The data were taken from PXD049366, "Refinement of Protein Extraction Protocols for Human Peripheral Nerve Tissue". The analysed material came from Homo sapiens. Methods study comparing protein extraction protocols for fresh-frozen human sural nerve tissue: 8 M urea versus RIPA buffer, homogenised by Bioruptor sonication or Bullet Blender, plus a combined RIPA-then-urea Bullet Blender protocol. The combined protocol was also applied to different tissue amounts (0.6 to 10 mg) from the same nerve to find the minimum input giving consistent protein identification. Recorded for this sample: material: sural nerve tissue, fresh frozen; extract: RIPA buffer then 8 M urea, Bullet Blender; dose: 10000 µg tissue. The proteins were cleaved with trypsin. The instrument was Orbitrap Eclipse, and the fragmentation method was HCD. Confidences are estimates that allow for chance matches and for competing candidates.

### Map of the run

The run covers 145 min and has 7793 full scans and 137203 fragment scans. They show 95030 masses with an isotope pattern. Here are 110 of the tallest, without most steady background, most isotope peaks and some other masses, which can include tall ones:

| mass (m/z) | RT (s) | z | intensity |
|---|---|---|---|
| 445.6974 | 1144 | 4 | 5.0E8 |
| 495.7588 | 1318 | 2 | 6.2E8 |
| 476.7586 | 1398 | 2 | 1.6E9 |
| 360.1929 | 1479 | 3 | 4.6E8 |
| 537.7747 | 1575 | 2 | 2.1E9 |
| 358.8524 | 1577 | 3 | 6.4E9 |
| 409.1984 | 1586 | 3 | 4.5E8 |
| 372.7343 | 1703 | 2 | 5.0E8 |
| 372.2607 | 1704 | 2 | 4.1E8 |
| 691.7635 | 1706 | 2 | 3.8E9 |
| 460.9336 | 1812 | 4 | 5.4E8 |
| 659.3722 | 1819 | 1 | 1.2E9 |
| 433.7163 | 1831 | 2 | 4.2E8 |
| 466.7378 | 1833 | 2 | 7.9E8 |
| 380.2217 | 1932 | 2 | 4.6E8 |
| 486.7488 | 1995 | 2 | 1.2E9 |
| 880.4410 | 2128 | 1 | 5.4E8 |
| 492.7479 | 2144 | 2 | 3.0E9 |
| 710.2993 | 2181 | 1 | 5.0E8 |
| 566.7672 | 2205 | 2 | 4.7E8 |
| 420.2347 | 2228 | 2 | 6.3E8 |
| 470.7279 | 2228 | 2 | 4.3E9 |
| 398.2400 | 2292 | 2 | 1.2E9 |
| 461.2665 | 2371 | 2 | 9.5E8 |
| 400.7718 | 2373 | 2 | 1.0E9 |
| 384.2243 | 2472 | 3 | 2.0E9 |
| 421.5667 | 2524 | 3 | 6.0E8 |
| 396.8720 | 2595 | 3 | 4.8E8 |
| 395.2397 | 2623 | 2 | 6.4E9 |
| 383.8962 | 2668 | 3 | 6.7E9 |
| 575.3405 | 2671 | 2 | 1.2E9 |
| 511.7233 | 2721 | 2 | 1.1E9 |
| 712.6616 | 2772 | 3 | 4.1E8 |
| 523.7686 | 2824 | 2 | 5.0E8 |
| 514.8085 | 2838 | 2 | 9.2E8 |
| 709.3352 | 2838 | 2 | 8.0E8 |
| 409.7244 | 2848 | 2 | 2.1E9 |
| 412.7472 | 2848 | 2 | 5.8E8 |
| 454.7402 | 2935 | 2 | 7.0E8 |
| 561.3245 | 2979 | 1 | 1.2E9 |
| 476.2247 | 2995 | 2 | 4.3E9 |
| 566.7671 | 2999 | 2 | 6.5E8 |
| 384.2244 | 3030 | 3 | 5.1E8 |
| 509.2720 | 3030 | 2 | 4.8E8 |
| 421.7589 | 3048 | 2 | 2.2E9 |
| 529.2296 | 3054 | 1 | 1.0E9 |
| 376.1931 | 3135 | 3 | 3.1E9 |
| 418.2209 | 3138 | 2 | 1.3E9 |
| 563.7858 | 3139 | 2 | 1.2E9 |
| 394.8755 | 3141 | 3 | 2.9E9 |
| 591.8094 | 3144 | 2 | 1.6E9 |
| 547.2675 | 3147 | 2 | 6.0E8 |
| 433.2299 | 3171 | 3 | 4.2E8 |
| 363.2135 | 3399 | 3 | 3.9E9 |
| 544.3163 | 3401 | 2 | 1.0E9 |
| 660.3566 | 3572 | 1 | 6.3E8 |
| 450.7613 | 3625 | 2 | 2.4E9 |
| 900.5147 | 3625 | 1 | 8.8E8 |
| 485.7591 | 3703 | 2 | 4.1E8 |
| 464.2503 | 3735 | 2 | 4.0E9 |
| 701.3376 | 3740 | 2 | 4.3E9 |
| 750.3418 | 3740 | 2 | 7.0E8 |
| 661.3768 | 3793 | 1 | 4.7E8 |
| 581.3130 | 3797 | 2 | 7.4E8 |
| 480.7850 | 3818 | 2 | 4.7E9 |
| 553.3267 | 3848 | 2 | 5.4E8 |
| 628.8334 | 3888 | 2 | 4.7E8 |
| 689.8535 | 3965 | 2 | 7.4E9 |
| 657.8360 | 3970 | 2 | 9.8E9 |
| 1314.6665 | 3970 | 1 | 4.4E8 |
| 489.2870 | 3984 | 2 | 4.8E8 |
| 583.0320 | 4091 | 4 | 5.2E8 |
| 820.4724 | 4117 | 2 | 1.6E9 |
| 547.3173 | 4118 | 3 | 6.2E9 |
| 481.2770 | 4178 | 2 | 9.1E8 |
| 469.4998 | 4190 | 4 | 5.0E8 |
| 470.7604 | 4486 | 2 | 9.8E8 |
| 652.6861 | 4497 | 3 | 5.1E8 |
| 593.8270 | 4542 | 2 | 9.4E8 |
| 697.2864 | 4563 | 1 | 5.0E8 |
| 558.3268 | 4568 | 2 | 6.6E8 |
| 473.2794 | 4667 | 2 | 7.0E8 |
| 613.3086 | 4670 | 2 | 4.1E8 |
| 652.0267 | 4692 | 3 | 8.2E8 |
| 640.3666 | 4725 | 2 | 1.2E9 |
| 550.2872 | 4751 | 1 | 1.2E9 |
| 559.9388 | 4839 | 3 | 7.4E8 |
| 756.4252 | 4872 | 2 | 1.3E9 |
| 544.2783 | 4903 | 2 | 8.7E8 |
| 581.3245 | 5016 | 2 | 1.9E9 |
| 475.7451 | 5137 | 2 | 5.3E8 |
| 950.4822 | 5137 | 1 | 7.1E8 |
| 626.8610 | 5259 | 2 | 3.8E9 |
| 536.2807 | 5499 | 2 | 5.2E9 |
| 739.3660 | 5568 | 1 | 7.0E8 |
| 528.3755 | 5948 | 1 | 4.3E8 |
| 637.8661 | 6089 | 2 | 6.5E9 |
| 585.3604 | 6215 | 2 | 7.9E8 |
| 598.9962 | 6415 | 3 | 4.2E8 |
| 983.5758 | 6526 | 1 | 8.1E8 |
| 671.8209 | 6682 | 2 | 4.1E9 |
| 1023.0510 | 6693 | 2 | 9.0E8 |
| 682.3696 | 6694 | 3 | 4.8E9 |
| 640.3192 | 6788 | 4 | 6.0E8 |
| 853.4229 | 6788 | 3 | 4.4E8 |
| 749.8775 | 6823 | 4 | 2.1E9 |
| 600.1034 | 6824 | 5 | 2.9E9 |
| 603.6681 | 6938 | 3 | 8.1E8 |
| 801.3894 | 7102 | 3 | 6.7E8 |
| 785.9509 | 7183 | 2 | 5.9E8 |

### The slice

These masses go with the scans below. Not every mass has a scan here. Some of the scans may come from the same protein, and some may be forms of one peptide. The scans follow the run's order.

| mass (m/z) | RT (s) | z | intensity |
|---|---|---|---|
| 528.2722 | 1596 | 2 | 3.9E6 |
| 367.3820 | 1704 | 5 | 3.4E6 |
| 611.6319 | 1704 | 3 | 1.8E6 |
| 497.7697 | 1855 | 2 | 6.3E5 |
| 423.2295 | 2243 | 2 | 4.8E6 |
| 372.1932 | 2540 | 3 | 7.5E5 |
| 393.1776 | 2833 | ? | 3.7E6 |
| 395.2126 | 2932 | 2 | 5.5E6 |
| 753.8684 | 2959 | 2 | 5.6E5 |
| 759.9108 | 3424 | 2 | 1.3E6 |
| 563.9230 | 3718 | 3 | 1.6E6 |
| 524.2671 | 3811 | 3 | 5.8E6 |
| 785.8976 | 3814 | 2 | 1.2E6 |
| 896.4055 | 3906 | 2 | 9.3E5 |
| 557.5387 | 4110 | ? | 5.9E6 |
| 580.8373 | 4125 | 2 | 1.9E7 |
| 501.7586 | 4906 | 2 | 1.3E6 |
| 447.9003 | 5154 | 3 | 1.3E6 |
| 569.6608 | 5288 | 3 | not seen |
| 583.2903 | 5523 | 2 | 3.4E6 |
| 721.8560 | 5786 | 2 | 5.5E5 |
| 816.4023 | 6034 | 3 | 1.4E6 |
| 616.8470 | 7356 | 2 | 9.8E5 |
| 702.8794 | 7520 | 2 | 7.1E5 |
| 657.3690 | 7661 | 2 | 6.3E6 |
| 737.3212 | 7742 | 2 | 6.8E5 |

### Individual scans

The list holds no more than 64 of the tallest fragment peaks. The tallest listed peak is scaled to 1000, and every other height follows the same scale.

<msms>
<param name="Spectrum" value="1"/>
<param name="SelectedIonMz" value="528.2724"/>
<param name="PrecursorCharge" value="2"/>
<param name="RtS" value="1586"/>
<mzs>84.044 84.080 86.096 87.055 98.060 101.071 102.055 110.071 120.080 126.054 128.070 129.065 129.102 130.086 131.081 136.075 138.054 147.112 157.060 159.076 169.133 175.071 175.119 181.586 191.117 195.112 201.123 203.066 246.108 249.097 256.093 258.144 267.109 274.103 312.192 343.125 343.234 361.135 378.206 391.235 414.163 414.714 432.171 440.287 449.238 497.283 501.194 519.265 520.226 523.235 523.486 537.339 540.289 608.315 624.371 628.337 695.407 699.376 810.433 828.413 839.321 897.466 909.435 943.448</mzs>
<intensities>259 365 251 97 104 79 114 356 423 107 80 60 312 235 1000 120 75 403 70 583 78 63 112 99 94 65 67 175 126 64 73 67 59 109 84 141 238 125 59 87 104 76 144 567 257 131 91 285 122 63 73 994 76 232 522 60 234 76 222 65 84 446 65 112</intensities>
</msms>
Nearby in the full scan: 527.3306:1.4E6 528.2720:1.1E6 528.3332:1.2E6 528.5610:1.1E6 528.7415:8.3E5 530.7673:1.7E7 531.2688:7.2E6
Peptide: SASDASPPPVK
Confidence: 99%
Source protein: Basement membrane-specific heparan sulfate proteoglycan core protein (HSPG2, P98160)
Fragment assignments: 84.080 (K-NH3 immonium), 129.102 (y1-H2O), 130.086 (y1-NH3), 131.081 (a2), 147.112 (y1), 159.076 (b2), 175.071 (internal SD-CO), 195.112 (internal PP), 203.066 (internal SD), 246.108 (b3), 256.093 (internal ASD-H2O), 274.103 (internal ASD), 343.125 (b4-H2O), 343.234 (y3), 361.135 (b4), 391.235 (internal PPPV), 414.163 (b5-H2O), 432.171 (b5), 440.287 (y4), 449.238 (y9++), 501.194 (b6-H2O), 519.265 (precursor-H2O++), 537.339 (y5), 624.371 (y6), 695.407 (y7), 810.433 (y8), 897.466 (y9), 909.435 (b10)

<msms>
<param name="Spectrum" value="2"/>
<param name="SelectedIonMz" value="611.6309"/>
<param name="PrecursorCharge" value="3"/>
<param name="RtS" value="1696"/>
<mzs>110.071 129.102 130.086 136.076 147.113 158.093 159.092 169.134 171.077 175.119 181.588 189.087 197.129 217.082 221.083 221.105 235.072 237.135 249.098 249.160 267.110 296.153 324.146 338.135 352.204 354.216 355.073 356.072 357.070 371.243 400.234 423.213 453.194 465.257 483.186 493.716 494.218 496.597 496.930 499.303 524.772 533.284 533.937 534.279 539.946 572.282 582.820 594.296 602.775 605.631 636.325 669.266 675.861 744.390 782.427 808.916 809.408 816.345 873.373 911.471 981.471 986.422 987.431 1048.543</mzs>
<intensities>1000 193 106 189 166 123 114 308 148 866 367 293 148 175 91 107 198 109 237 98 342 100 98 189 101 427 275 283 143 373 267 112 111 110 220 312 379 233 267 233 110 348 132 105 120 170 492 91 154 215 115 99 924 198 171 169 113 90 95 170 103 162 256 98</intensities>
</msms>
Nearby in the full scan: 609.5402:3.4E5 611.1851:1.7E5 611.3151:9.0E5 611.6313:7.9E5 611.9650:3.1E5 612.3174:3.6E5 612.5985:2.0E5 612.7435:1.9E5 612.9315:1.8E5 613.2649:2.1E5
Peptide: SEEHWVHESGRPVQR
Confidence: 99%
Source protein: Basement membrane-specific heparan sulfate proteoglycan core protein (HSPG2, P98160)
Fragment assignments: 110.071 (H immonium), 158.093 (y1-NH3), 159.092 (W immonium), 169.134 (internal PV-CO), 175.119 (y1), 189.087 (a2), 197.129 (internal PV), 217.082 (b2), 237.135 (internal VH), 249.098 (internal EH-H2O), 267.110 (internal EH), 296.153 (internal HW-CO), 324.146 (internal HW), 400.234 (y7++), 453.194 (internal EHW), 483.186 (b4), 496.597 (y12+++), 496.930 (y12+++ 13C), 499.303 (y4), 524.772 (y9-NH3++), 533.284 (y9++), 582.820 (y10++), 605.631 (precursor-H2O+++), 669.266 (b5), 675.861 (y11++), 744.390 (y12++), 782.427 (y7-NH3), 808.916 (y13++), 911.471 (y8-NH3), 1048.543 (y9-NH3)

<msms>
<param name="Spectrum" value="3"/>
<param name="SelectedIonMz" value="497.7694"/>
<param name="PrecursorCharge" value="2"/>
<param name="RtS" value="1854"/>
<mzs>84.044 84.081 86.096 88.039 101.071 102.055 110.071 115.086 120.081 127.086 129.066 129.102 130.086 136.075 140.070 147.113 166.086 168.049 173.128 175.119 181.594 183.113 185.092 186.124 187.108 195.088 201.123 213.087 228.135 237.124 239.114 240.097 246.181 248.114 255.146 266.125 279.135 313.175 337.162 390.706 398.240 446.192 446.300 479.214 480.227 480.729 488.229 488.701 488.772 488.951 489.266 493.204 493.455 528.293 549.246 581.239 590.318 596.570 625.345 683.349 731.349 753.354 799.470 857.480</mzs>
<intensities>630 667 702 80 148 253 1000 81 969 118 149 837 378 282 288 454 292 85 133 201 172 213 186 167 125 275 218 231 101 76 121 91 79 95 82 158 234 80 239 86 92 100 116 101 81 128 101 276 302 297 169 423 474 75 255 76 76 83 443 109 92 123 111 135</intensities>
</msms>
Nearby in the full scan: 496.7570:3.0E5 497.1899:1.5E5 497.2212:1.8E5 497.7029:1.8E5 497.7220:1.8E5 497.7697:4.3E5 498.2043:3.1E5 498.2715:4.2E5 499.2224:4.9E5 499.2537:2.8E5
Peptide: HGAAPDISVK
Confidence: 99%
Source protein: Neuroblast differentiation-associated protein AHNAK (AHNAK, Q09666)
Fragment assignments: 84.081 (K-NH3 immonium), 86.096 (L/I immonium), 88.039 (D immonium), 110.071 (H immonium), 129.102 (y1-H2O), 130.086 (y1-NH3), 147.113 (y1), 195.088 (b2), 246.181 (y2), 248.114 (b3-H2O), 266.125 (b3), 337.162 (b4), 446.300 (y4), 488.772 (precursor-H2O++), 549.246 (b6), 731.349 (b8-H2O), 857.480 (y9)

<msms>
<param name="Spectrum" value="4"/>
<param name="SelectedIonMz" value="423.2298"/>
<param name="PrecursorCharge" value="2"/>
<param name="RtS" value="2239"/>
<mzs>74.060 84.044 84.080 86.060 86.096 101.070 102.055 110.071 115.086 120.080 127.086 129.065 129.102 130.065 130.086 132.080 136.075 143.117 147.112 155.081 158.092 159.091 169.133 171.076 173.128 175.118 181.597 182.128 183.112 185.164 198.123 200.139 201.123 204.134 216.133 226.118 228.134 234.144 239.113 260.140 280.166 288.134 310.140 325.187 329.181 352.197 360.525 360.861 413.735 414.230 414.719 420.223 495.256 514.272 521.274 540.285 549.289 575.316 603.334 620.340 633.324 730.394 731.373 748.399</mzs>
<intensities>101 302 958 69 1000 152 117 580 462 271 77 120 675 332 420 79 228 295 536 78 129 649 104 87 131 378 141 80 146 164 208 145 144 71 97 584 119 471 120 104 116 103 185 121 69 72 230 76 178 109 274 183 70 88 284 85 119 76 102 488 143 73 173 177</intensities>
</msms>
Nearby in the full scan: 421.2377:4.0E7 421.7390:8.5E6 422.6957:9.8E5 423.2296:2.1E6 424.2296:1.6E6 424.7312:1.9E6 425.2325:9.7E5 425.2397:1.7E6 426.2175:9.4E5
Peptide: PQVTWSK
Confidence: 99%
Source protein: Basement membrane-specific heparan sulfate proteoglycan core protein (HSPG2, P98160)
Fragment assignments: 74.060 (T immonium), 84.044 (Q-NH3 immonium), 84.080 (K-NH3 immonium), 101.070 (Q immonium), 129.102 (y1-H2O), 130.086 (y1-NH3), 147.112 (y1), 159.091 (W immonium), 198.123 (a2), 216.133 (y2-H2O), 226.118 (b2), 234.144 (y2), 325.187 (b3), 329.181 (internal QVT), 414.719 (precursor-NH3++), 420.223 (y3), 521.274 (y4), 620.340 (y5), 730.394 (y6-H2O), 731.373 (y6-NH3), 748.399 (y6)

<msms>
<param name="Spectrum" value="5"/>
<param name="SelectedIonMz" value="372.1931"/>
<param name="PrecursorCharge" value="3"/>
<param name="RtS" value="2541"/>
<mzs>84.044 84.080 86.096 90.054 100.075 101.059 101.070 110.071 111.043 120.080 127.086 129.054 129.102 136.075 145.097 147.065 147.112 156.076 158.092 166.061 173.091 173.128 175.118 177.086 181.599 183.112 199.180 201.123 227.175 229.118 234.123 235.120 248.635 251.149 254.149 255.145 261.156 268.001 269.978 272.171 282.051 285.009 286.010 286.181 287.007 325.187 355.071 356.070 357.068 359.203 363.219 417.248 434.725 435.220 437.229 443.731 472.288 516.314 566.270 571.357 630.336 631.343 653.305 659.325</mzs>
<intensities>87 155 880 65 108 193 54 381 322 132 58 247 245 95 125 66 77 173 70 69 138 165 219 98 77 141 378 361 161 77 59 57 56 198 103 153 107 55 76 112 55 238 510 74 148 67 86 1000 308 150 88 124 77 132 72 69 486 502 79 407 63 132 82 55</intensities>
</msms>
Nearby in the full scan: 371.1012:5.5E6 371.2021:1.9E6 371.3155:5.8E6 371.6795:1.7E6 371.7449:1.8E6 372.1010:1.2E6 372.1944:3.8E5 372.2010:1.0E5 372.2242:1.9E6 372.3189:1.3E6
Peptide: DLQVYHPSR
Confidence: 70%
Source protein: Prolow-density lipoprotein receptor-related protein 1 (LRP1, Q07954), if the peptide is right
Fragment assignments: 84.044 (Q-NH3 immonium), 86.096 (L/I immonium), 101.070 (Q immonium), 110.071 (H immonium), 136.075 (Y immonium), 158.092 (y1-NH3), 175.118 (y1), 201.123 (a2), 229.118 (b2), 248.635 (y4++), 359.203 (y3), 434.725 (y7-H2O++), 435.220 (y7-NH3++), 443.731 (y7++), 659.325 (y5)

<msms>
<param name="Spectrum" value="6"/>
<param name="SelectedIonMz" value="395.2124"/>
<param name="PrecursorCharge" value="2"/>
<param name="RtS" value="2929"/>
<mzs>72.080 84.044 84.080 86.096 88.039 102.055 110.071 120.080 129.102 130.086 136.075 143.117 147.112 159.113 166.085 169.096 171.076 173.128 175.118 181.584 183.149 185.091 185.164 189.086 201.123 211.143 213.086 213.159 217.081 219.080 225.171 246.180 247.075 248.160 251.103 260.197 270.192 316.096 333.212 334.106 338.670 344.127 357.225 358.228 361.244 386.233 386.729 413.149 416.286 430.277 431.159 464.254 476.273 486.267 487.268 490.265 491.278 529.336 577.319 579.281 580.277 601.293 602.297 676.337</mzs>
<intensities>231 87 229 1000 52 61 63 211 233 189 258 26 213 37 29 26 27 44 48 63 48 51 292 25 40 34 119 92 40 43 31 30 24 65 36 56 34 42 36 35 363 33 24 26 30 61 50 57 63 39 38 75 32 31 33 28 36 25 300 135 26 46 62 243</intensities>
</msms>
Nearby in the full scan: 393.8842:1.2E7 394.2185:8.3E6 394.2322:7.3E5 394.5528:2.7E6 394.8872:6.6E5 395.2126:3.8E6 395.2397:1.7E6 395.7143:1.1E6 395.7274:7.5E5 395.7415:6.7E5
Peptide: LPDMSVK
Confidence: 99%
Source protein: Neuroblast differentiation-associated protein AHNAK (AHNAK, Q09666)
Fragment assignments: 72.080 (V immonium), 84.080 (K-NH3 immonium), 86.096 (L/I immonium), 88.039 (D immonium), 129.102 (y1-H2O), 130.086 (y1-NH3), 147.112 (y1), 183.149 (a2), 185.091 (internal PD-CO), 211.143 (b2), 213.086 (internal PD), 219.080 (internal MS), 246.180 (y2), 247.075 (internal DM), 316.096 (internal DMS-H2O), 333.212 (y3), 334.106 (internal DMS), 338.670 (y6++), 344.127 (internal PDM), 431.159 (internal PDMS), 464.254 (y4), 579.281 (y5), 676.337 (y6)
Looks chimeric with: RLSEDYGVLK/3 at m/z 393.88, with 260.197 (y2), 270.192 (b2), 357.225 (b3), 416.286 (y4), 486.267 (b4), 601.293 (b5)

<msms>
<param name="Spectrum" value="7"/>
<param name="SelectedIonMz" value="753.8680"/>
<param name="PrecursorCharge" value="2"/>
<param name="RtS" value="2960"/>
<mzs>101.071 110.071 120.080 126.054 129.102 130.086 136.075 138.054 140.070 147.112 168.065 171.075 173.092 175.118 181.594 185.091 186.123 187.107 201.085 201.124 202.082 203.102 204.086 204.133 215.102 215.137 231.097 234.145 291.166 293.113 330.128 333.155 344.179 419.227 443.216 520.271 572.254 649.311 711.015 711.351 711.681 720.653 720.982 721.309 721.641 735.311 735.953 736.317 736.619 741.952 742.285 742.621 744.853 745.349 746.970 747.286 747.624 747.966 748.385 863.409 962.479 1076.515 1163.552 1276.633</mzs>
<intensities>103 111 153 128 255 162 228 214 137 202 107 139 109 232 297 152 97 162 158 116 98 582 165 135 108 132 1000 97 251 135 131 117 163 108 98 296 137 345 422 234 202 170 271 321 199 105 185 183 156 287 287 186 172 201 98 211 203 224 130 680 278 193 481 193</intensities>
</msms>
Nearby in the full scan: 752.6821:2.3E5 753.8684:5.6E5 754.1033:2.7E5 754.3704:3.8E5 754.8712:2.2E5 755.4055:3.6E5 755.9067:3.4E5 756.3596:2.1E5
Peptide: TEISNVDVETQSGK
Confidence: 99%
Source protein: Neuroblast differentiation-associated protein AHNAK (AHNAK, Q09666)
Fragment assignments: 101.071 (Q immonium), 129.102 (y1-H2O), 130.086 (y1-NH3), 147.112 (y1), 186.123 (y2-H2O), 187.107 (y2-NH3), 201.124 (internal IS), 202.082 (internal SN), 203.102 (a2), 204.133 (y2), 215.102 (internal VD), 231.097 (b2), 291.166 (y3), 344.179 (b3), 419.227 (y4), 443.216 (internal VDVE), 520.271 (y5), 649.311 (y6), 744.853 (precursor-H2O++), 745.349 (precursor-NH3++), 748.385 (y7), 863.409 (y8), 962.479 (y9), 1076.515 (y10), 1163.552 (y11), 1276.633 (y12)

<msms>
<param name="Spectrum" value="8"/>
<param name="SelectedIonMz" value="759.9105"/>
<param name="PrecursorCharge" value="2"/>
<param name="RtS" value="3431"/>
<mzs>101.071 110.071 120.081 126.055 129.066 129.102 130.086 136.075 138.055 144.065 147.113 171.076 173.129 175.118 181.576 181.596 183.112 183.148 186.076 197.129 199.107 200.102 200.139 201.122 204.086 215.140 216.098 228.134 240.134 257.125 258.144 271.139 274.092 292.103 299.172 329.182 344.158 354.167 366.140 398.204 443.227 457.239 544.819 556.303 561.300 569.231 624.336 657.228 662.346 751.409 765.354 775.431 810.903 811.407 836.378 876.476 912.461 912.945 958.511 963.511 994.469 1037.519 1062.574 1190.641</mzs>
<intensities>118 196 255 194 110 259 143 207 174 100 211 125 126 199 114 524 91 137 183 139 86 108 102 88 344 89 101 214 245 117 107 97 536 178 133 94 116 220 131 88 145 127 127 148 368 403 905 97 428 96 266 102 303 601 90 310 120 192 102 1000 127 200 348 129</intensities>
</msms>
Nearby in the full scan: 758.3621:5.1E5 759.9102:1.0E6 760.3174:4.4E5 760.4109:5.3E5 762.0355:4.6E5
Peptide: LSGAQVSTITPTSTR
Confidence: 99%
Source protein: Prolow-density lipoprotein receptor-related protein 1 (LRP1, Q07954)
Fragment assignments: 101.071 (Q immonium), 173.129 (a2), 175.118 (y1), 183.112 (b2-H2O), 201.122 (b2), 216.098 (internal SGA), 240.134 (b3-H2O), 257.125 (internal GAQ), 258.144 (b3), 299.172 (internal AQV), 329.182 (b4), 344.158 (internal SGAQ), 457.239 (b5), 556.303 (b6), 561.300 (y5), 662.346 (y6), 775.431 (y7), 876.476 (y8), 958.511 (b10), 963.511 (y9), 1062.574 (y10), 1190.641 (y11)

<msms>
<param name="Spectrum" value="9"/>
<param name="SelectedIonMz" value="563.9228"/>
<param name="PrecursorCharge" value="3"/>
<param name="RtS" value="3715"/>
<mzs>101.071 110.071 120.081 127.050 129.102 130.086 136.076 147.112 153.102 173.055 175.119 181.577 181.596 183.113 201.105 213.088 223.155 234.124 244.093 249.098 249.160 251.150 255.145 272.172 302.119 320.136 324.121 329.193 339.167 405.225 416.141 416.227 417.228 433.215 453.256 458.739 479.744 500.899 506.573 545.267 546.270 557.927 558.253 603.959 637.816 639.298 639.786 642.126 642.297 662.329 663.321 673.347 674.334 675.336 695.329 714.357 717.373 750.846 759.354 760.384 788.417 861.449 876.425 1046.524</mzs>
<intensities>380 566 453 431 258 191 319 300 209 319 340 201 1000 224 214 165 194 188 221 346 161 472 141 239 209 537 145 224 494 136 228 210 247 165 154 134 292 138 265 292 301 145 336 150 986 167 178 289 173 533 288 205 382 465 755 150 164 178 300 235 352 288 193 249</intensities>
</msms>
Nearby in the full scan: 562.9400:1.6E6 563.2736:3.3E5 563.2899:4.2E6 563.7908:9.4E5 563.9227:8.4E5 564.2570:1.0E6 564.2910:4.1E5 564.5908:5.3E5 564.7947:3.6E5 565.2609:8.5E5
Peptide: GDQDPMGQTSFEHLK
Confidence: 99%
Source protein: Putative protein-lysine deacylase ABHD14B (ABHD14B, Q96IU4)
Fragment assignments: 101.071 (Q immonium), 110.071 (H immonium), 120.081 (F immonium), 129.102 (y1-H2O), 130.086 (y1-NH3), 147.112 (y1), 173.055 (b2), 416.141 (b4), 506.573 (y13+++), 557.927 (precursor-H2O+++), 558.253 (precursor-NH3+++), 637.816 (y11++), 695.329 (y12++), 750.846 (y13-NH3++), 759.354 (y13++), 861.449 (y7), 1046.524 (y9)

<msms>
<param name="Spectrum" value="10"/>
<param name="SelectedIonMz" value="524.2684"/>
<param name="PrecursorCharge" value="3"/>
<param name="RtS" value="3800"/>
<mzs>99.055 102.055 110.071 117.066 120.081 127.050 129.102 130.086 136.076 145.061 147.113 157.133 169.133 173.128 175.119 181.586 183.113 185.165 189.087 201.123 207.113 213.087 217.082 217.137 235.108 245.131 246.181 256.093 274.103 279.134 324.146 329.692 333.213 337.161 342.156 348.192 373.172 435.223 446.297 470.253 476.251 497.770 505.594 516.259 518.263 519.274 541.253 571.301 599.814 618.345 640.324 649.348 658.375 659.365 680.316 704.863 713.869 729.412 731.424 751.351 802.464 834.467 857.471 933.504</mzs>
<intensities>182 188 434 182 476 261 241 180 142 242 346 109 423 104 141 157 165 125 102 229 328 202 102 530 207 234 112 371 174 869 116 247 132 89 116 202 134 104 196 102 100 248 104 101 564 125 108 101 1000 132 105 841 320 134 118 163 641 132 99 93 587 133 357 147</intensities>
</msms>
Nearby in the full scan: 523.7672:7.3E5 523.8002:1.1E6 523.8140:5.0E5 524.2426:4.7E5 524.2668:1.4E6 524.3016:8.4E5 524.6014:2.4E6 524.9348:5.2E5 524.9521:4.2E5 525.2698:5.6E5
Compared with scan 3, this peptide measures about 576.26 Da heavier. Shared peaks include that scan's y1, y2, y4 and y9.
Peptide: GSEVGFHGAAPDISVK
Confidence: 99%
Source protein: Neuroblast differentiation-associated protein AHNAK (AHNAK, Q09666)
Fragment assignments: 102.055 (E immonium), 110.071 (H immonium), 117.066 (a2), 120.081 (F immonium), 127.050 (b2-H2O), 129.102 (y1-H2O), 130.086 (y1-NH3), 145.061 (b2), 147.113 (y1), 173.128 (internal IS-CO), 183.113 (internal IS-H2O), 189.087 (internal SE-CO), 201.123 (internal IS), 213.087 (internal PD), 217.082 (internal SE), 246.181 (y2), 256.093 (b3-H2O), 274.103 (b3), 329.692 (y6++), 333.213 (y3), 337.161 (internal HGAA), 342.156 (internal GFH), 373.172 (b4), 446.297 (y4), 476.251 (y14+++), 497.770 (y10++), 518.263 (precursor-H2O+++), 571.301 (y11++), 599.814 (y12++), 649.348 (y13++), 658.375 (y6), 704.863 (y14-H2O++), 713.869 (y14++), 729.412 (y7), 857.471 (y9)

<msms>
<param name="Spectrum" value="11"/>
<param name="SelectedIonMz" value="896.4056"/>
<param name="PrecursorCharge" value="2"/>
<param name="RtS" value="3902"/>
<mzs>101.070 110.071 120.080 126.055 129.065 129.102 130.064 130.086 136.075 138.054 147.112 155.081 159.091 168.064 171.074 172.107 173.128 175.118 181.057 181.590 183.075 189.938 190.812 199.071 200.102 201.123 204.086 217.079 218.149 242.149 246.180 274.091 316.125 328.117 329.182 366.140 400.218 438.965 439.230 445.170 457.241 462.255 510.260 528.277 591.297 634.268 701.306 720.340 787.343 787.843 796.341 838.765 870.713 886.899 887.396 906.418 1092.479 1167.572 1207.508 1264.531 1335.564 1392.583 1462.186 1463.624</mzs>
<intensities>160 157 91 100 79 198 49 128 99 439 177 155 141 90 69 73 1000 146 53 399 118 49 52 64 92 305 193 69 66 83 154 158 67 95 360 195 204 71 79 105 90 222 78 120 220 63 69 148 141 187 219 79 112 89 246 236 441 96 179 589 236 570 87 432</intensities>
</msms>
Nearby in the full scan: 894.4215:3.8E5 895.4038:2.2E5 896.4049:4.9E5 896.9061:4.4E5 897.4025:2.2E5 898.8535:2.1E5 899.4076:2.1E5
Peptide: SIQAGAGDGEWEESEVK
Confidence: 99%
Source protein: Neuroblast differentiation-associated protein AHNAK (AHNAK, Q09666)
Fragment assignments: 101.070 (Q immonium), 129.065 (internal AG), 129.102 (y1-H2O), 130.086 (y1-NH3), 147.112 (y1), 159.091 (W immonium), 172.107 (internal QA-CO), 173.128 (a2), 199.071 (internal ES-H2O), 200.102 (internal QA), 201.123 (b2), 217.079 (internal ES), 242.149 (internal IQ), 246.180 (y2), 329.182 (b3), 400.218 (b4), 439.230 (b5-H2O), 445.170 (internal EWE), 457.241 (b5), 462.255 (y4), 510.260 (b6-H2O), 528.277 (b6), 591.297 (y5), 720.340 (y6), 787.343 (y15-H2O++), 787.843 (y15-H2O++ 13C), 796.341 (y15++), 887.396 (precursor-H2O++), 906.418 (y7), 1092.479 (y9), 1207.508 (y10), 1264.531 (y11), 1335.564 (y12), 1392.583 (y13), 1463.624 (y14)

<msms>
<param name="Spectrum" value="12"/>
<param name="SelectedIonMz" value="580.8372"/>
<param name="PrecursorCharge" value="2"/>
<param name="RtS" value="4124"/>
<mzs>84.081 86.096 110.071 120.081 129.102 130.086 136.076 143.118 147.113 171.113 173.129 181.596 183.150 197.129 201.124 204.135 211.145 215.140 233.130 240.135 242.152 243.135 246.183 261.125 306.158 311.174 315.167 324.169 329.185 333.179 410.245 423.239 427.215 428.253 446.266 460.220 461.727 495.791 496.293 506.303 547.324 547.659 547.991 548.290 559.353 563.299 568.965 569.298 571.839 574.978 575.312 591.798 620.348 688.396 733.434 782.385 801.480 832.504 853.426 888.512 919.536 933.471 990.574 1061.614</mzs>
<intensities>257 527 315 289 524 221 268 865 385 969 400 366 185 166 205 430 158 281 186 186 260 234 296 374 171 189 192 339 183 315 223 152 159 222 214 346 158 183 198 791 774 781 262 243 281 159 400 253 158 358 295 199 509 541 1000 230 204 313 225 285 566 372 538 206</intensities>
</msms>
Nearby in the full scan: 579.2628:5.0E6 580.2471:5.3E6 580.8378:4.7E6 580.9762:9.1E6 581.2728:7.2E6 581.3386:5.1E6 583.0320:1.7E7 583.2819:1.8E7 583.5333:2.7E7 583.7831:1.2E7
Peptide: VAASVLNPYVK
Confidence: 99%
Source protein: ATP synthase peripheral stalk subunit OSCP, mitochondrial (ATP5PO, P48047)
Fragment assignments: 84.081 (K-NH3 immonium), 86.096 (L/I immonium), 129.102 (y1-H2O), 130.086 (y1-NH3), 136.076 (Y immonium), 143.118 (a2), 147.113 (y1), 171.113 (b2), 233.130 (internal PY-CO), 242.152 (b3), 246.183 (y2), 261.125 (internal PY), 311.174 (b4-H2O), 329.185 (b4), 410.245 (b5-H2O), 428.253 (b5), 495.791 (y9++), 496.293 (y9++ 13C), 506.303 (y4), 571.839 (precursor-H2O++), 620.348 (y5), 733.434 (y6), 832.504 (y7), 919.536 (y8), 990.574 (y9), 1061.614 (y10)
Looks chimeric with: VSHVSTGGGASLELLEGK/3 at m/z 580.98, with 204.135 (y2), 324.169 (b3), 333.179 (y3), 423.239 (b4), 446.266 (y4), 559.353 (y5), 688.396 (y6), 782.385 (b9), 801.480 (y7), 853.426 (b10), 888.512 (y8)

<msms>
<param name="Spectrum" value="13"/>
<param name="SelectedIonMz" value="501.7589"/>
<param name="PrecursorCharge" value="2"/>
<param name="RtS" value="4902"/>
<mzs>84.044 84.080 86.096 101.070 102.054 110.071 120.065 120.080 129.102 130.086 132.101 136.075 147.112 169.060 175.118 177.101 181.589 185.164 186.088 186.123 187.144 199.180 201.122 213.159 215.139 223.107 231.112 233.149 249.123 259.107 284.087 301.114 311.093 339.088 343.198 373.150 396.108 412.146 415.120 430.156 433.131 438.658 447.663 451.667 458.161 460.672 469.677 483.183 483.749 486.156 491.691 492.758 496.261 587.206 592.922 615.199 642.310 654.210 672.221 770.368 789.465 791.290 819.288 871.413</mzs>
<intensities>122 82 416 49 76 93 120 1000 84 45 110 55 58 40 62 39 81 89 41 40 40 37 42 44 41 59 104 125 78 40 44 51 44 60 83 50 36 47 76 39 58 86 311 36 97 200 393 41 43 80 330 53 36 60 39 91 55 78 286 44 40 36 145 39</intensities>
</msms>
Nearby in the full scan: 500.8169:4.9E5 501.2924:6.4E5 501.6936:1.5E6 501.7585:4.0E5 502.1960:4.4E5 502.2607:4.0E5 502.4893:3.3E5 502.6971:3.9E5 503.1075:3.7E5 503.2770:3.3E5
Peptide: EGDQIVGATI
Confidence: 70%
Source protein: Neuroblast differentiation-associated protein AHNAK (AHNAK, Q09666), if the peptide is right
Fragment assignments: 84.044 (E-H2O immonium), 86.096 (L/I immonium), 101.070 (Q immonium), 102.054 (a1), 132.101 (y1), 169.060 (b2-H2O), 215.139 (y2-H2O), 233.149 (y2), 284.087 (b3-H2O), 343.198 (y4-H2O), 412.146 (b4-H2O), 430.156 (b4), 492.758 (precursor-H2O++), 642.310 (b6), 770.368 (b8), 871.413 (b9)

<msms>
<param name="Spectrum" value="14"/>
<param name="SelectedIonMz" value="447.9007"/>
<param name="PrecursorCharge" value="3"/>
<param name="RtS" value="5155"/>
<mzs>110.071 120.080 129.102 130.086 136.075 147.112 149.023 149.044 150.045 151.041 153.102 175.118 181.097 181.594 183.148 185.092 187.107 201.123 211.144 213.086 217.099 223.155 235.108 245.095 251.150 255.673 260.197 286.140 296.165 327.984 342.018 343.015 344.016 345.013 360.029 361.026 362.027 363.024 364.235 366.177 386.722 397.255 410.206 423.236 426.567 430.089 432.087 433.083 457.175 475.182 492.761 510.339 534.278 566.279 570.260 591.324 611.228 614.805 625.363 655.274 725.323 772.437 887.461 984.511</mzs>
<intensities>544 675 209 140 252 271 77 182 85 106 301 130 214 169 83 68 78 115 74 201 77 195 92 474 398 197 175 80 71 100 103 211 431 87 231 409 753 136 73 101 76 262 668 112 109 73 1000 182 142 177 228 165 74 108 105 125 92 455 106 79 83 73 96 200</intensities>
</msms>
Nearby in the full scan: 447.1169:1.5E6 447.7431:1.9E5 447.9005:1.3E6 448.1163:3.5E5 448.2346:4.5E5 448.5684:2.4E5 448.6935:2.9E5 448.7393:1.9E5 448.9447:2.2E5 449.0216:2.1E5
Peptide: IPM[+15.9949]PDFDLHLK
Confidence: 99%
Source protein: Neuroblast differentiation-associated protein AHNAK (AHNAK, Q09666)
Fragment assignments: 110.071 (H immonium), 120.080 (F immonium), 129.102 (y1-H2O), 130.086 (y1-NH3), 147.112 (y1), 183.148 (a2), 211.144 (b2), 255.673 (y4++), 260.197 (y2), 364.235 (internal LHL), 366.177 (internal DLH), 386.722 (y6++), 397.255 (y3), 410.206 (y10+++), 426.567 (precursor-CH4SO+++), 457.175 (internal PM[+15.9949]PD), 475.182 (internal PDFD), 492.761 (y8++), 510.339 (y4), 534.278 (y9-CH4SO++), 566.279 (y9++), 570.260 (b5), 614.805 (y10++), 625.363 (y5), 725.323 (internal PDFDLH), 772.437 (y6), 887.461 (y7), 984.511 (y8)

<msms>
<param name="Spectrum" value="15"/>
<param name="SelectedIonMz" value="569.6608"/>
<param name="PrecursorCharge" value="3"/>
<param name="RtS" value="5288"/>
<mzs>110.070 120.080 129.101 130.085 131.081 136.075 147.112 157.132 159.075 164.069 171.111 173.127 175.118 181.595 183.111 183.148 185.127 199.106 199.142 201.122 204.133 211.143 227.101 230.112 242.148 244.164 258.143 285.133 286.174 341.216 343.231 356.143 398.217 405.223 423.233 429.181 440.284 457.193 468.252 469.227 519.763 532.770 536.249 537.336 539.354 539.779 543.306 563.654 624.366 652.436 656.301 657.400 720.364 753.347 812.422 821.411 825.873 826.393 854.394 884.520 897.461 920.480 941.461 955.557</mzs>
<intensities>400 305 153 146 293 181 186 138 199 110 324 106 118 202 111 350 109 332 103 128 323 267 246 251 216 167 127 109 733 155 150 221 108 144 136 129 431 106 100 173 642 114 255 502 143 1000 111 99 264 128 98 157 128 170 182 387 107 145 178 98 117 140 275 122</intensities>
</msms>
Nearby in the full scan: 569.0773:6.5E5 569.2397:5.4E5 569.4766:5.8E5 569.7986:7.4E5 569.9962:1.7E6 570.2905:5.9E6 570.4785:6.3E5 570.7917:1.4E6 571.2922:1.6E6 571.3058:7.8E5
Relative to scan 1, this peptide measures about 651.43 Da heavier. Recurring here: scan 1's y1, y3, y5, y6 and y9.
Peptide: IQVVVLSASDASPPPVK
Confidence: 99%
Source protein: Basement membrane-specific heparan sulfate proteoglycan core protein (HSPG2, P98160)
Fragment assignments: 129.101 (y1-H2O), 130.085 (y1-NH3), 147.112 (y1), 242.148 (b2), 341.216 (b3), 343.231 (y3), 440.284 (b4), 537.336 (y5), 539.354 (b5), 563.654 (precursor-H2O+++), 624.366 (y6), 652.436 (b6), 897.461 (y9)

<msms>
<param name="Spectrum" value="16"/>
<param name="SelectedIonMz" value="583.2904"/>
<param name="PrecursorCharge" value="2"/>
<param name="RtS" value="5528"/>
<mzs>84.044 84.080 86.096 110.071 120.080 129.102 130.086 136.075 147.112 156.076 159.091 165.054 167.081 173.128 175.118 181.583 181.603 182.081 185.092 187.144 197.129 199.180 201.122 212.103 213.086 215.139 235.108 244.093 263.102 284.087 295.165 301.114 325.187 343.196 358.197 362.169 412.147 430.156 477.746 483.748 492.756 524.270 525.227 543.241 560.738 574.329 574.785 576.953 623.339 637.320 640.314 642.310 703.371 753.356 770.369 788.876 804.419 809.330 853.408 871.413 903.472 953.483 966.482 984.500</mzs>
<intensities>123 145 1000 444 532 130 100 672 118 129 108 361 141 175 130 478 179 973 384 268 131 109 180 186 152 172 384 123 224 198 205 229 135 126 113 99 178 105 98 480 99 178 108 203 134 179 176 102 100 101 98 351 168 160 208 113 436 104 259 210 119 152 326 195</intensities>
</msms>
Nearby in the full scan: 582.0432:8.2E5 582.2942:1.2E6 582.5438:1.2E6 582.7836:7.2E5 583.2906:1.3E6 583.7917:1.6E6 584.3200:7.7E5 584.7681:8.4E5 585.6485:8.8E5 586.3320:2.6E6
Peptide: EGDQIVGATIY
Confidence: 99%
Source protein: Neuroblast differentiation-associated protein AHNAK (AHNAK, Q09666)
Fragment assignments: 84.044 (E-H2O immonium), 86.096 (L/I immonium), 136.075 (Y immonium), 182.081 (y1), 187.144 (internal TI-CO), 197.129 (internal TI-H2O), 215.139 (internal TI), 244.093 (internal DQ), 284.087 (b3-H2O), 295.165 (y2), 301.114 (internal GDQ), 343.196 (internal GATI), 412.147 (b4-H2O), 430.156 (b4), 524.270 (y5), 525.227 (b5-H2O), 543.241 (b5), 623.339 (y6), 642.310 (b6), 770.369 (b8), 853.408 (b9-H2O), 871.413 (b9), 966.482 (b10-H2O), 984.500 (b10)

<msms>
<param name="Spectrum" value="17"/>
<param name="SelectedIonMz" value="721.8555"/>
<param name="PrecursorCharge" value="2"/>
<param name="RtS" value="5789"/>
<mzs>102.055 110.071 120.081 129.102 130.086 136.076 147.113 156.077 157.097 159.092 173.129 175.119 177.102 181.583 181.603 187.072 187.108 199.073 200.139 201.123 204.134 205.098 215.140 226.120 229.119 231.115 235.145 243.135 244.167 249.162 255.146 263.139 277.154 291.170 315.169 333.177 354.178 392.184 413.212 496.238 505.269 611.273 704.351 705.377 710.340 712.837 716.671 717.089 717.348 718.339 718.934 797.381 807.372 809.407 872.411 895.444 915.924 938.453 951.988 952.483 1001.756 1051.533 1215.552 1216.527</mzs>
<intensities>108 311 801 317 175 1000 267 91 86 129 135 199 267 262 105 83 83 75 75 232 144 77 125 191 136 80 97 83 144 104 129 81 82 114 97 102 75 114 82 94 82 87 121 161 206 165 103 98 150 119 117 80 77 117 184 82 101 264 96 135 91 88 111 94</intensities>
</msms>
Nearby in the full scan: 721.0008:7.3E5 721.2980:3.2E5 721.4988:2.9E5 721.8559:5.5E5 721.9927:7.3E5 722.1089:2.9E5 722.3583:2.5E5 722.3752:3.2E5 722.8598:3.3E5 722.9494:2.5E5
Peptide: LDYIEVVDYEGK
Confidence: 99%
Source protein: Prolow-density lipoprotein receptor-related protein 1 (LRP1, Q07954)
Fragment assignments: 102.055 (E immonium), 129.102 (y1-H2O), 130.086 (y1-NH3), 136.076 (Y immonium), 147.113 (y1), 187.108 (y2-NH3), 201.123 (a2), 204.134 (y2), 229.119 (b2), 315.169 (y3-H2O), 333.177 (y3), 392.184 (b3), 496.238 (y4), 505.269 (b4), 611.273 (y5), 710.340 (y6), 809.407 (y7), 938.453 (y8), 1051.533 (y9)

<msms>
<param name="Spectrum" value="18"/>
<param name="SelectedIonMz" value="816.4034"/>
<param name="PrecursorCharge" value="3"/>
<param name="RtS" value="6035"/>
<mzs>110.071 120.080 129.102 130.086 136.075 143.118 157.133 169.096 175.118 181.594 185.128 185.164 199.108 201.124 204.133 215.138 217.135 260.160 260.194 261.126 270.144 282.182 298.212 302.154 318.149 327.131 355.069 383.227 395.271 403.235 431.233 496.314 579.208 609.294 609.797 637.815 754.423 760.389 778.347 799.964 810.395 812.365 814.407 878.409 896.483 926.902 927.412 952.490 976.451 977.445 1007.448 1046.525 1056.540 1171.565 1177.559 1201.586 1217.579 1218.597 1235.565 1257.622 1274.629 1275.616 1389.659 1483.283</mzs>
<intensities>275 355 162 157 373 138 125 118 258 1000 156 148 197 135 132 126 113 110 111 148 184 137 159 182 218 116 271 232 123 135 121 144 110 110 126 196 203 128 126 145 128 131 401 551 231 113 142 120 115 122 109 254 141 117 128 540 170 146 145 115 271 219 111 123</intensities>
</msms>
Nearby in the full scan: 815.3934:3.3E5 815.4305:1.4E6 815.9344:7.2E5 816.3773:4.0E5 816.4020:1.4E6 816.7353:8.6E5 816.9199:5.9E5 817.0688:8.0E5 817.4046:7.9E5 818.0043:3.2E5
Peptide: TPALIVYGDQDPMGQTSFEHLK
Confidence: 99%
Source protein: Putative protein-lysine deacylase ABHD14B (ABHD14B, Q96IU4)
Fragment assignments: 110.071 (H immonium), 120.080 (F immonium), 129.102 (y1-H2O), 130.086 (y1-NH3), 136.075 (Y immonium), 199.108 (b2), 260.194 (y2), 270.144 (b3), 282.182 (internal PAL), 298.212 (internal ALI), 383.227 (b4), 431.233 (y7++), 496.314 (b5), 637.815 (y11++), 760.389 (y6), 810.395 (precursor-H2O+++), 926.902 (y16++), 927.412 (y16++ 13C), 976.451 (y17++), 1046.525 (y9), 1177.559 (y10), 1274.629 (y11), 1389.659 (y12)

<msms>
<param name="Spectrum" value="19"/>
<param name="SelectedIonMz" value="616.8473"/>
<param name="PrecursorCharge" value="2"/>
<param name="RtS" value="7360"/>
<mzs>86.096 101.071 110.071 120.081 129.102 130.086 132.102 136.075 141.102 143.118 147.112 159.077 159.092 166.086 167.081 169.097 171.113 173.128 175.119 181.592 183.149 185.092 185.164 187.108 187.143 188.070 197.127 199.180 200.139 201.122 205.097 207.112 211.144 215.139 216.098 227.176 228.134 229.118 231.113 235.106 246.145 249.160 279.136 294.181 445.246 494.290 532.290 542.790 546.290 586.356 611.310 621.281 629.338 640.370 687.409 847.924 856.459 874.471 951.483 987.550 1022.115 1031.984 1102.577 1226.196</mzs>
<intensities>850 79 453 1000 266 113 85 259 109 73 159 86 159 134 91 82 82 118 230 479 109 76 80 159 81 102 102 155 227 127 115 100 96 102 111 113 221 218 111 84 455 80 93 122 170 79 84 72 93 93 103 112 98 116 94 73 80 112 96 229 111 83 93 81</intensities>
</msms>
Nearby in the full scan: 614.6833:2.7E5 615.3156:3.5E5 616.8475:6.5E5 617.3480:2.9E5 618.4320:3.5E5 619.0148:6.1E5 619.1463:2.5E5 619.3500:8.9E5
Peptide: FSPLTTNLINL
Confidence: 99%
Source protein: ATP synthase peripheral stalk subunit OSCP, mitochondrial (ATP5PO, P48047)
Fragment assignments: 86.096 (L/I immonium), 120.081 (F immonium), 132.102 (y1), 207.112 (a2), 228.134 (y2-H2O), 229.118 (y2-NH3), 235.106 (b2), 246.145 (y2), 445.246 (b4), 546.290 (b5), 586.356 (y5), 629.338 (b6-H2O), 640.370 (internal PLTTNL), 687.409 (y6), 856.459 (b8-H2O), 874.471 (b8), 987.550 (b9)

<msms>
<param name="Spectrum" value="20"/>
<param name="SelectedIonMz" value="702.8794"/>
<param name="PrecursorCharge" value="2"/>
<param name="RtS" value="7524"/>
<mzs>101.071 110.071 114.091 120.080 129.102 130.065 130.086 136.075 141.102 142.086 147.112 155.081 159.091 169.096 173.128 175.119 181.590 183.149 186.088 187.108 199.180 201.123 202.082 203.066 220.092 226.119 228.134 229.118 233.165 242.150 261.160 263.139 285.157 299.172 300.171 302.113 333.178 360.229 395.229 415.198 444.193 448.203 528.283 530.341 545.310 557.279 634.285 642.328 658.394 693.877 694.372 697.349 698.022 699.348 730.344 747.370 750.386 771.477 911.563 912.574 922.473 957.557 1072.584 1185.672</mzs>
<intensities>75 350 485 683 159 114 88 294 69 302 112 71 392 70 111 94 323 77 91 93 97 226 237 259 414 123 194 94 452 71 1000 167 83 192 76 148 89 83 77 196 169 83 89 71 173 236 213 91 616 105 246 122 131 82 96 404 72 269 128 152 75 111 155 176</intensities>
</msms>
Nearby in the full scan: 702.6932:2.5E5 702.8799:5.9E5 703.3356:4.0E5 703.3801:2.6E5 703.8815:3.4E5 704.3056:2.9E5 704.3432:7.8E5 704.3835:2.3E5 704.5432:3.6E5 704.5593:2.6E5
Peptide: IFVQGIIWDINS
Confidence: 99%
Source protein: Glucose-6-phosphate isomerase (GPI, P06744)
Fragment assignments: 101.071 (Q immonium), 120.080 (F immonium), 159.091 (W immonium), 186.088 (internal QG), 201.123 (internal DI-CO), 202.082 (y2-H2O), 203.066 (y2-NH3), 220.092 (y2), 228.134 (internal VQ), 229.118 (internal DI), 233.165 (a2), 261.160 (b2), 285.157 (internal VQG), 299.172 (internal QGI), 300.171 (internal IW), 302.113 (internal WD), 333.178 (y3), 360.229 (b3), 415.198 (internal IWD), 448.203 (y4), 528.283 (b5-NH3), 545.310 (b5), 634.285 (y5), 658.394 (b6), 693.877 (precursor-H2O++), 694.372 (precursor-NH3++), 730.344 (y6-NH3), 747.370 (y6), 771.477 (b7), 957.557 (b8), 1072.584 (b9), 1185.672 (b10)

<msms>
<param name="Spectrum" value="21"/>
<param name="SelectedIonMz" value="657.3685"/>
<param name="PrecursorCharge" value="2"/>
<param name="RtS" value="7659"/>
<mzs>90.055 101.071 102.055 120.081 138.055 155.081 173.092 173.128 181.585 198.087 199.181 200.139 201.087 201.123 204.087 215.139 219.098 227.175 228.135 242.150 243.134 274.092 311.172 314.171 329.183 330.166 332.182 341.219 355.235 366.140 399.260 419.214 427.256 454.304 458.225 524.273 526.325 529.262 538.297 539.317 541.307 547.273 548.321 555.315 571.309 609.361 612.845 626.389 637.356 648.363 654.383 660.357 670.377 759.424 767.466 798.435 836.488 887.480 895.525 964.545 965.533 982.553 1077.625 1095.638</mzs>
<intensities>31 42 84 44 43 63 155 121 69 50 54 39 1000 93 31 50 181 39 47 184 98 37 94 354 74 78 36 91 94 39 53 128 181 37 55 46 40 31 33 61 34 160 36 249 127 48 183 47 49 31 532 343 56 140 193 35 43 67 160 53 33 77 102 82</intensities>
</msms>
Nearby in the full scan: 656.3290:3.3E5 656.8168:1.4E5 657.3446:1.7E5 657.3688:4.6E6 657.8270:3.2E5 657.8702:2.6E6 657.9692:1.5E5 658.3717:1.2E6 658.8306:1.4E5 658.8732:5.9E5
Peptide: AELLQVLQSLEA
Confidence: 99%
Source protein: Basement membrane-specific heparan sulfate proteoglycan core protein (HSPG2, P98160)
Fragment assignments: 90.055 (y1), 101.071 (Q immonium), 102.055 (E immonium), 173.092 (a2), 173.128 (internal SL-CO), 199.181 (internal LL-CO), 200.139 (internal QV-CO), 201.087 (b2), 201.123 (internal SL), 215.139 (internal EL-CO), 219.098 (y2), 227.175 (internal LL), 228.135 (internal QV), 242.150 (internal LQ), 243.134 (internal EL), 311.172 (internal LQS-H2O), 314.171 (b3), 329.183 (internal LQS), 330.166 (internal SLE), 332.182 (y3), 341.219 (internal LQV), 355.235 (internal LLQ), 399.260 (a4), 419.214 (y4), 427.256 (b4), 454.304 (internal LLQV), 458.225 (internal QSLE), 529.262 (y5-H2O), 547.273 (y5), 555.315 (b5), 626.389 (a6), 637.356 (b6-NH3), 648.363 (precursor-H2O++), 654.383 (b6), 660.357 (y6), 759.424 (y7), 767.466 (b7), 887.480 (y8), 895.525 (b8), 964.545 (b9-H2O), 965.533 (b9-NH3), 982.553 (b9), 1077.625 (b10-H2O), 1095.638 (b10)

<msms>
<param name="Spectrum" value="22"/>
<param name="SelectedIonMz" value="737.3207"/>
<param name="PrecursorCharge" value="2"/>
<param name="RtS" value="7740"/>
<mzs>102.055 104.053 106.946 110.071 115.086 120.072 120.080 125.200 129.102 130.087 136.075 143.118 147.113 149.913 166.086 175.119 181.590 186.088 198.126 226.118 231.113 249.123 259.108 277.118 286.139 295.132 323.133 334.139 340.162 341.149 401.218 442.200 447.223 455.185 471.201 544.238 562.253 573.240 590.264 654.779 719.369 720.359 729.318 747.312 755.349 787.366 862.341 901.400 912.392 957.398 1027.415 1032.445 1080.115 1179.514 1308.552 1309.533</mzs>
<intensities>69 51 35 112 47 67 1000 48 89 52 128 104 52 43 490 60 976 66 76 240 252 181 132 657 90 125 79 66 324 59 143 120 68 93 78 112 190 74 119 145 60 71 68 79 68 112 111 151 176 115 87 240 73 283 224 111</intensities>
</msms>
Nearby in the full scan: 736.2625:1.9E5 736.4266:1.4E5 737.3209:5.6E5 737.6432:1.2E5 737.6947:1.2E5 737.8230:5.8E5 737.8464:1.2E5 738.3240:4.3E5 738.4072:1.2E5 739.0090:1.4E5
Peptide: EFGIDPQNMFEF
Confidence: 99%
Source protein: Glucose-6-phosphate isomerase (GPI, P06744)
Fragment assignments: 102.055 (a1), 104.053 (M immonium), 120.080 (F immonium), 166.086 (y1), 226.118 (internal PQ), 249.123 (a2), 259.108 (b2-H2O), 277.118 (b2), 286.139 (internal GID), 295.132 (y2), 334.139 (b3), 340.162 (internal PQN), 442.200 (y3), 447.223 (b4), 455.185 (internal DPQN), 471.201 (internal PQNM), 544.238 (b5-H2O), 562.253 (b5), 573.240 (y4), 747.312 (internal PQNMFE), 787.366 (b7), 901.400 (b8), 912.392 (y7), 1027.415 (y8), 1032.445 (b9), 1179.514 (b10), 1308.552 (b11)

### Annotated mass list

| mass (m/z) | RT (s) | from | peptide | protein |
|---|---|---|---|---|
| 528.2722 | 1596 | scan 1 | SASDASPPPVK | HSPG2 |
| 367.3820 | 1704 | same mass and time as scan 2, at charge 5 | SEEHWVHESGRPVQR | HSPG2 |
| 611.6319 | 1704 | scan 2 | SEEHWVHESGRPVQR | HSPG2 |
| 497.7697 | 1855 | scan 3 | HGAAPDISVK | AHNAK |
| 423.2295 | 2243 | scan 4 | PQVTWSK | HSPG2 |
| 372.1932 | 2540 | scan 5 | DLQVYHPSR (uncertain) | LRP1, if the peptide is right |
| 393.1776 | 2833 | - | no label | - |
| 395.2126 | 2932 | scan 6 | LPDMSVK | AHNAK |
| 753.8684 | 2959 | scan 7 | TEISNVDVETQSGK | AHNAK |
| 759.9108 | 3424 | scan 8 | LSGAQVSTITPTSTR | LRP1 |
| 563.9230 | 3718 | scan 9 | GDQDPMGQTSFEHLK | ABHD14B |
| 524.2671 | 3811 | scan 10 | GSEVGFHGAAPDISVK | AHNAK |
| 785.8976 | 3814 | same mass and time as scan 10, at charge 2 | GSEVGFHGAAPDISVK | AHNAK |
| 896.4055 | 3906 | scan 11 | SIQAGAGDGEWEESEVK | AHNAK |
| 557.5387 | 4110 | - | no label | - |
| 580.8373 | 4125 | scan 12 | VAASVLNPYVK | ATP5PO |
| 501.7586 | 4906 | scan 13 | EGDQIVGATI (uncertain) | AHNAK, if the peptide is right |
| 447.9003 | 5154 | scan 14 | IPM[+15.9949]PDFDLHLK | AHNAK |
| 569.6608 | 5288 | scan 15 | IQVVVLSASDASPPPVK | HSPG2 |
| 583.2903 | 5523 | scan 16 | EGDQIVGATIY | AHNAK |
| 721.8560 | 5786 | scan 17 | LDYIEVVDYEGK | LRP1 |
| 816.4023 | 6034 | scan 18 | TPALIVYGDQDPMGQTSFEHLK | ABHD14B |
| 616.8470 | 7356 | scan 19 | FSPLTTNLINL | ATP5PO |
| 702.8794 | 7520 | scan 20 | IFVQGIIWDINS | GPI |
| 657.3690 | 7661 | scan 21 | AELLQVLQSLEA | HSPG2 |
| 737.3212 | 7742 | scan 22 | EFGIDPQNMFEF | GPI |

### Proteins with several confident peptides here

- Scans 1, 2, 4, 15 and 21: 5 peptides of Basement membrane-specific heparan sulfate proteoglycan core protein (HSPG2, P98160). These scans cover residues 665-691, 2038-2054 and 3518-3524 of its 4391 residues.
- Scans 3, 6, 7, 10, 11, 14 and 16: 7 peptides of Neuroblast differentiation-associated protein AHNAK (AHNAK, Q09666). These scans cover residues 51-61, 190-203, 687-693, 2963-2973, 5529-5544 and 5690-5706 of its 5890 residues. Scan 13 may belong here too.
- Scans 8 and 17: 2 peptides of Prolow-density lipoprotein receptor-related protein 1 (LRP1, Q07954). These scans cover residues 214-228 and 388-399 of its 4544 residues. Scan 5 may belong here too.
- Scans 9 and 18: 2 peptides of Putative protein-lysine deacylase ABHD14B (ABHD14B, Q96IU4). These scans cover residues 152-173 of its 210 residues.
- Scans 12 and 19: 2 peptides of ATP synthase peripheral stalk subunit OSCP, mitochondrial (ATP5PO, P48047). These scans cover residues 74-84 and 101-111 of its 213 residues.
- Scans 20 and 22: 2 peptides of Glucose-6-phosphate isomerase (GPI, P06744). These scans cover residues 255-266 and 498-509 of its 558 residues.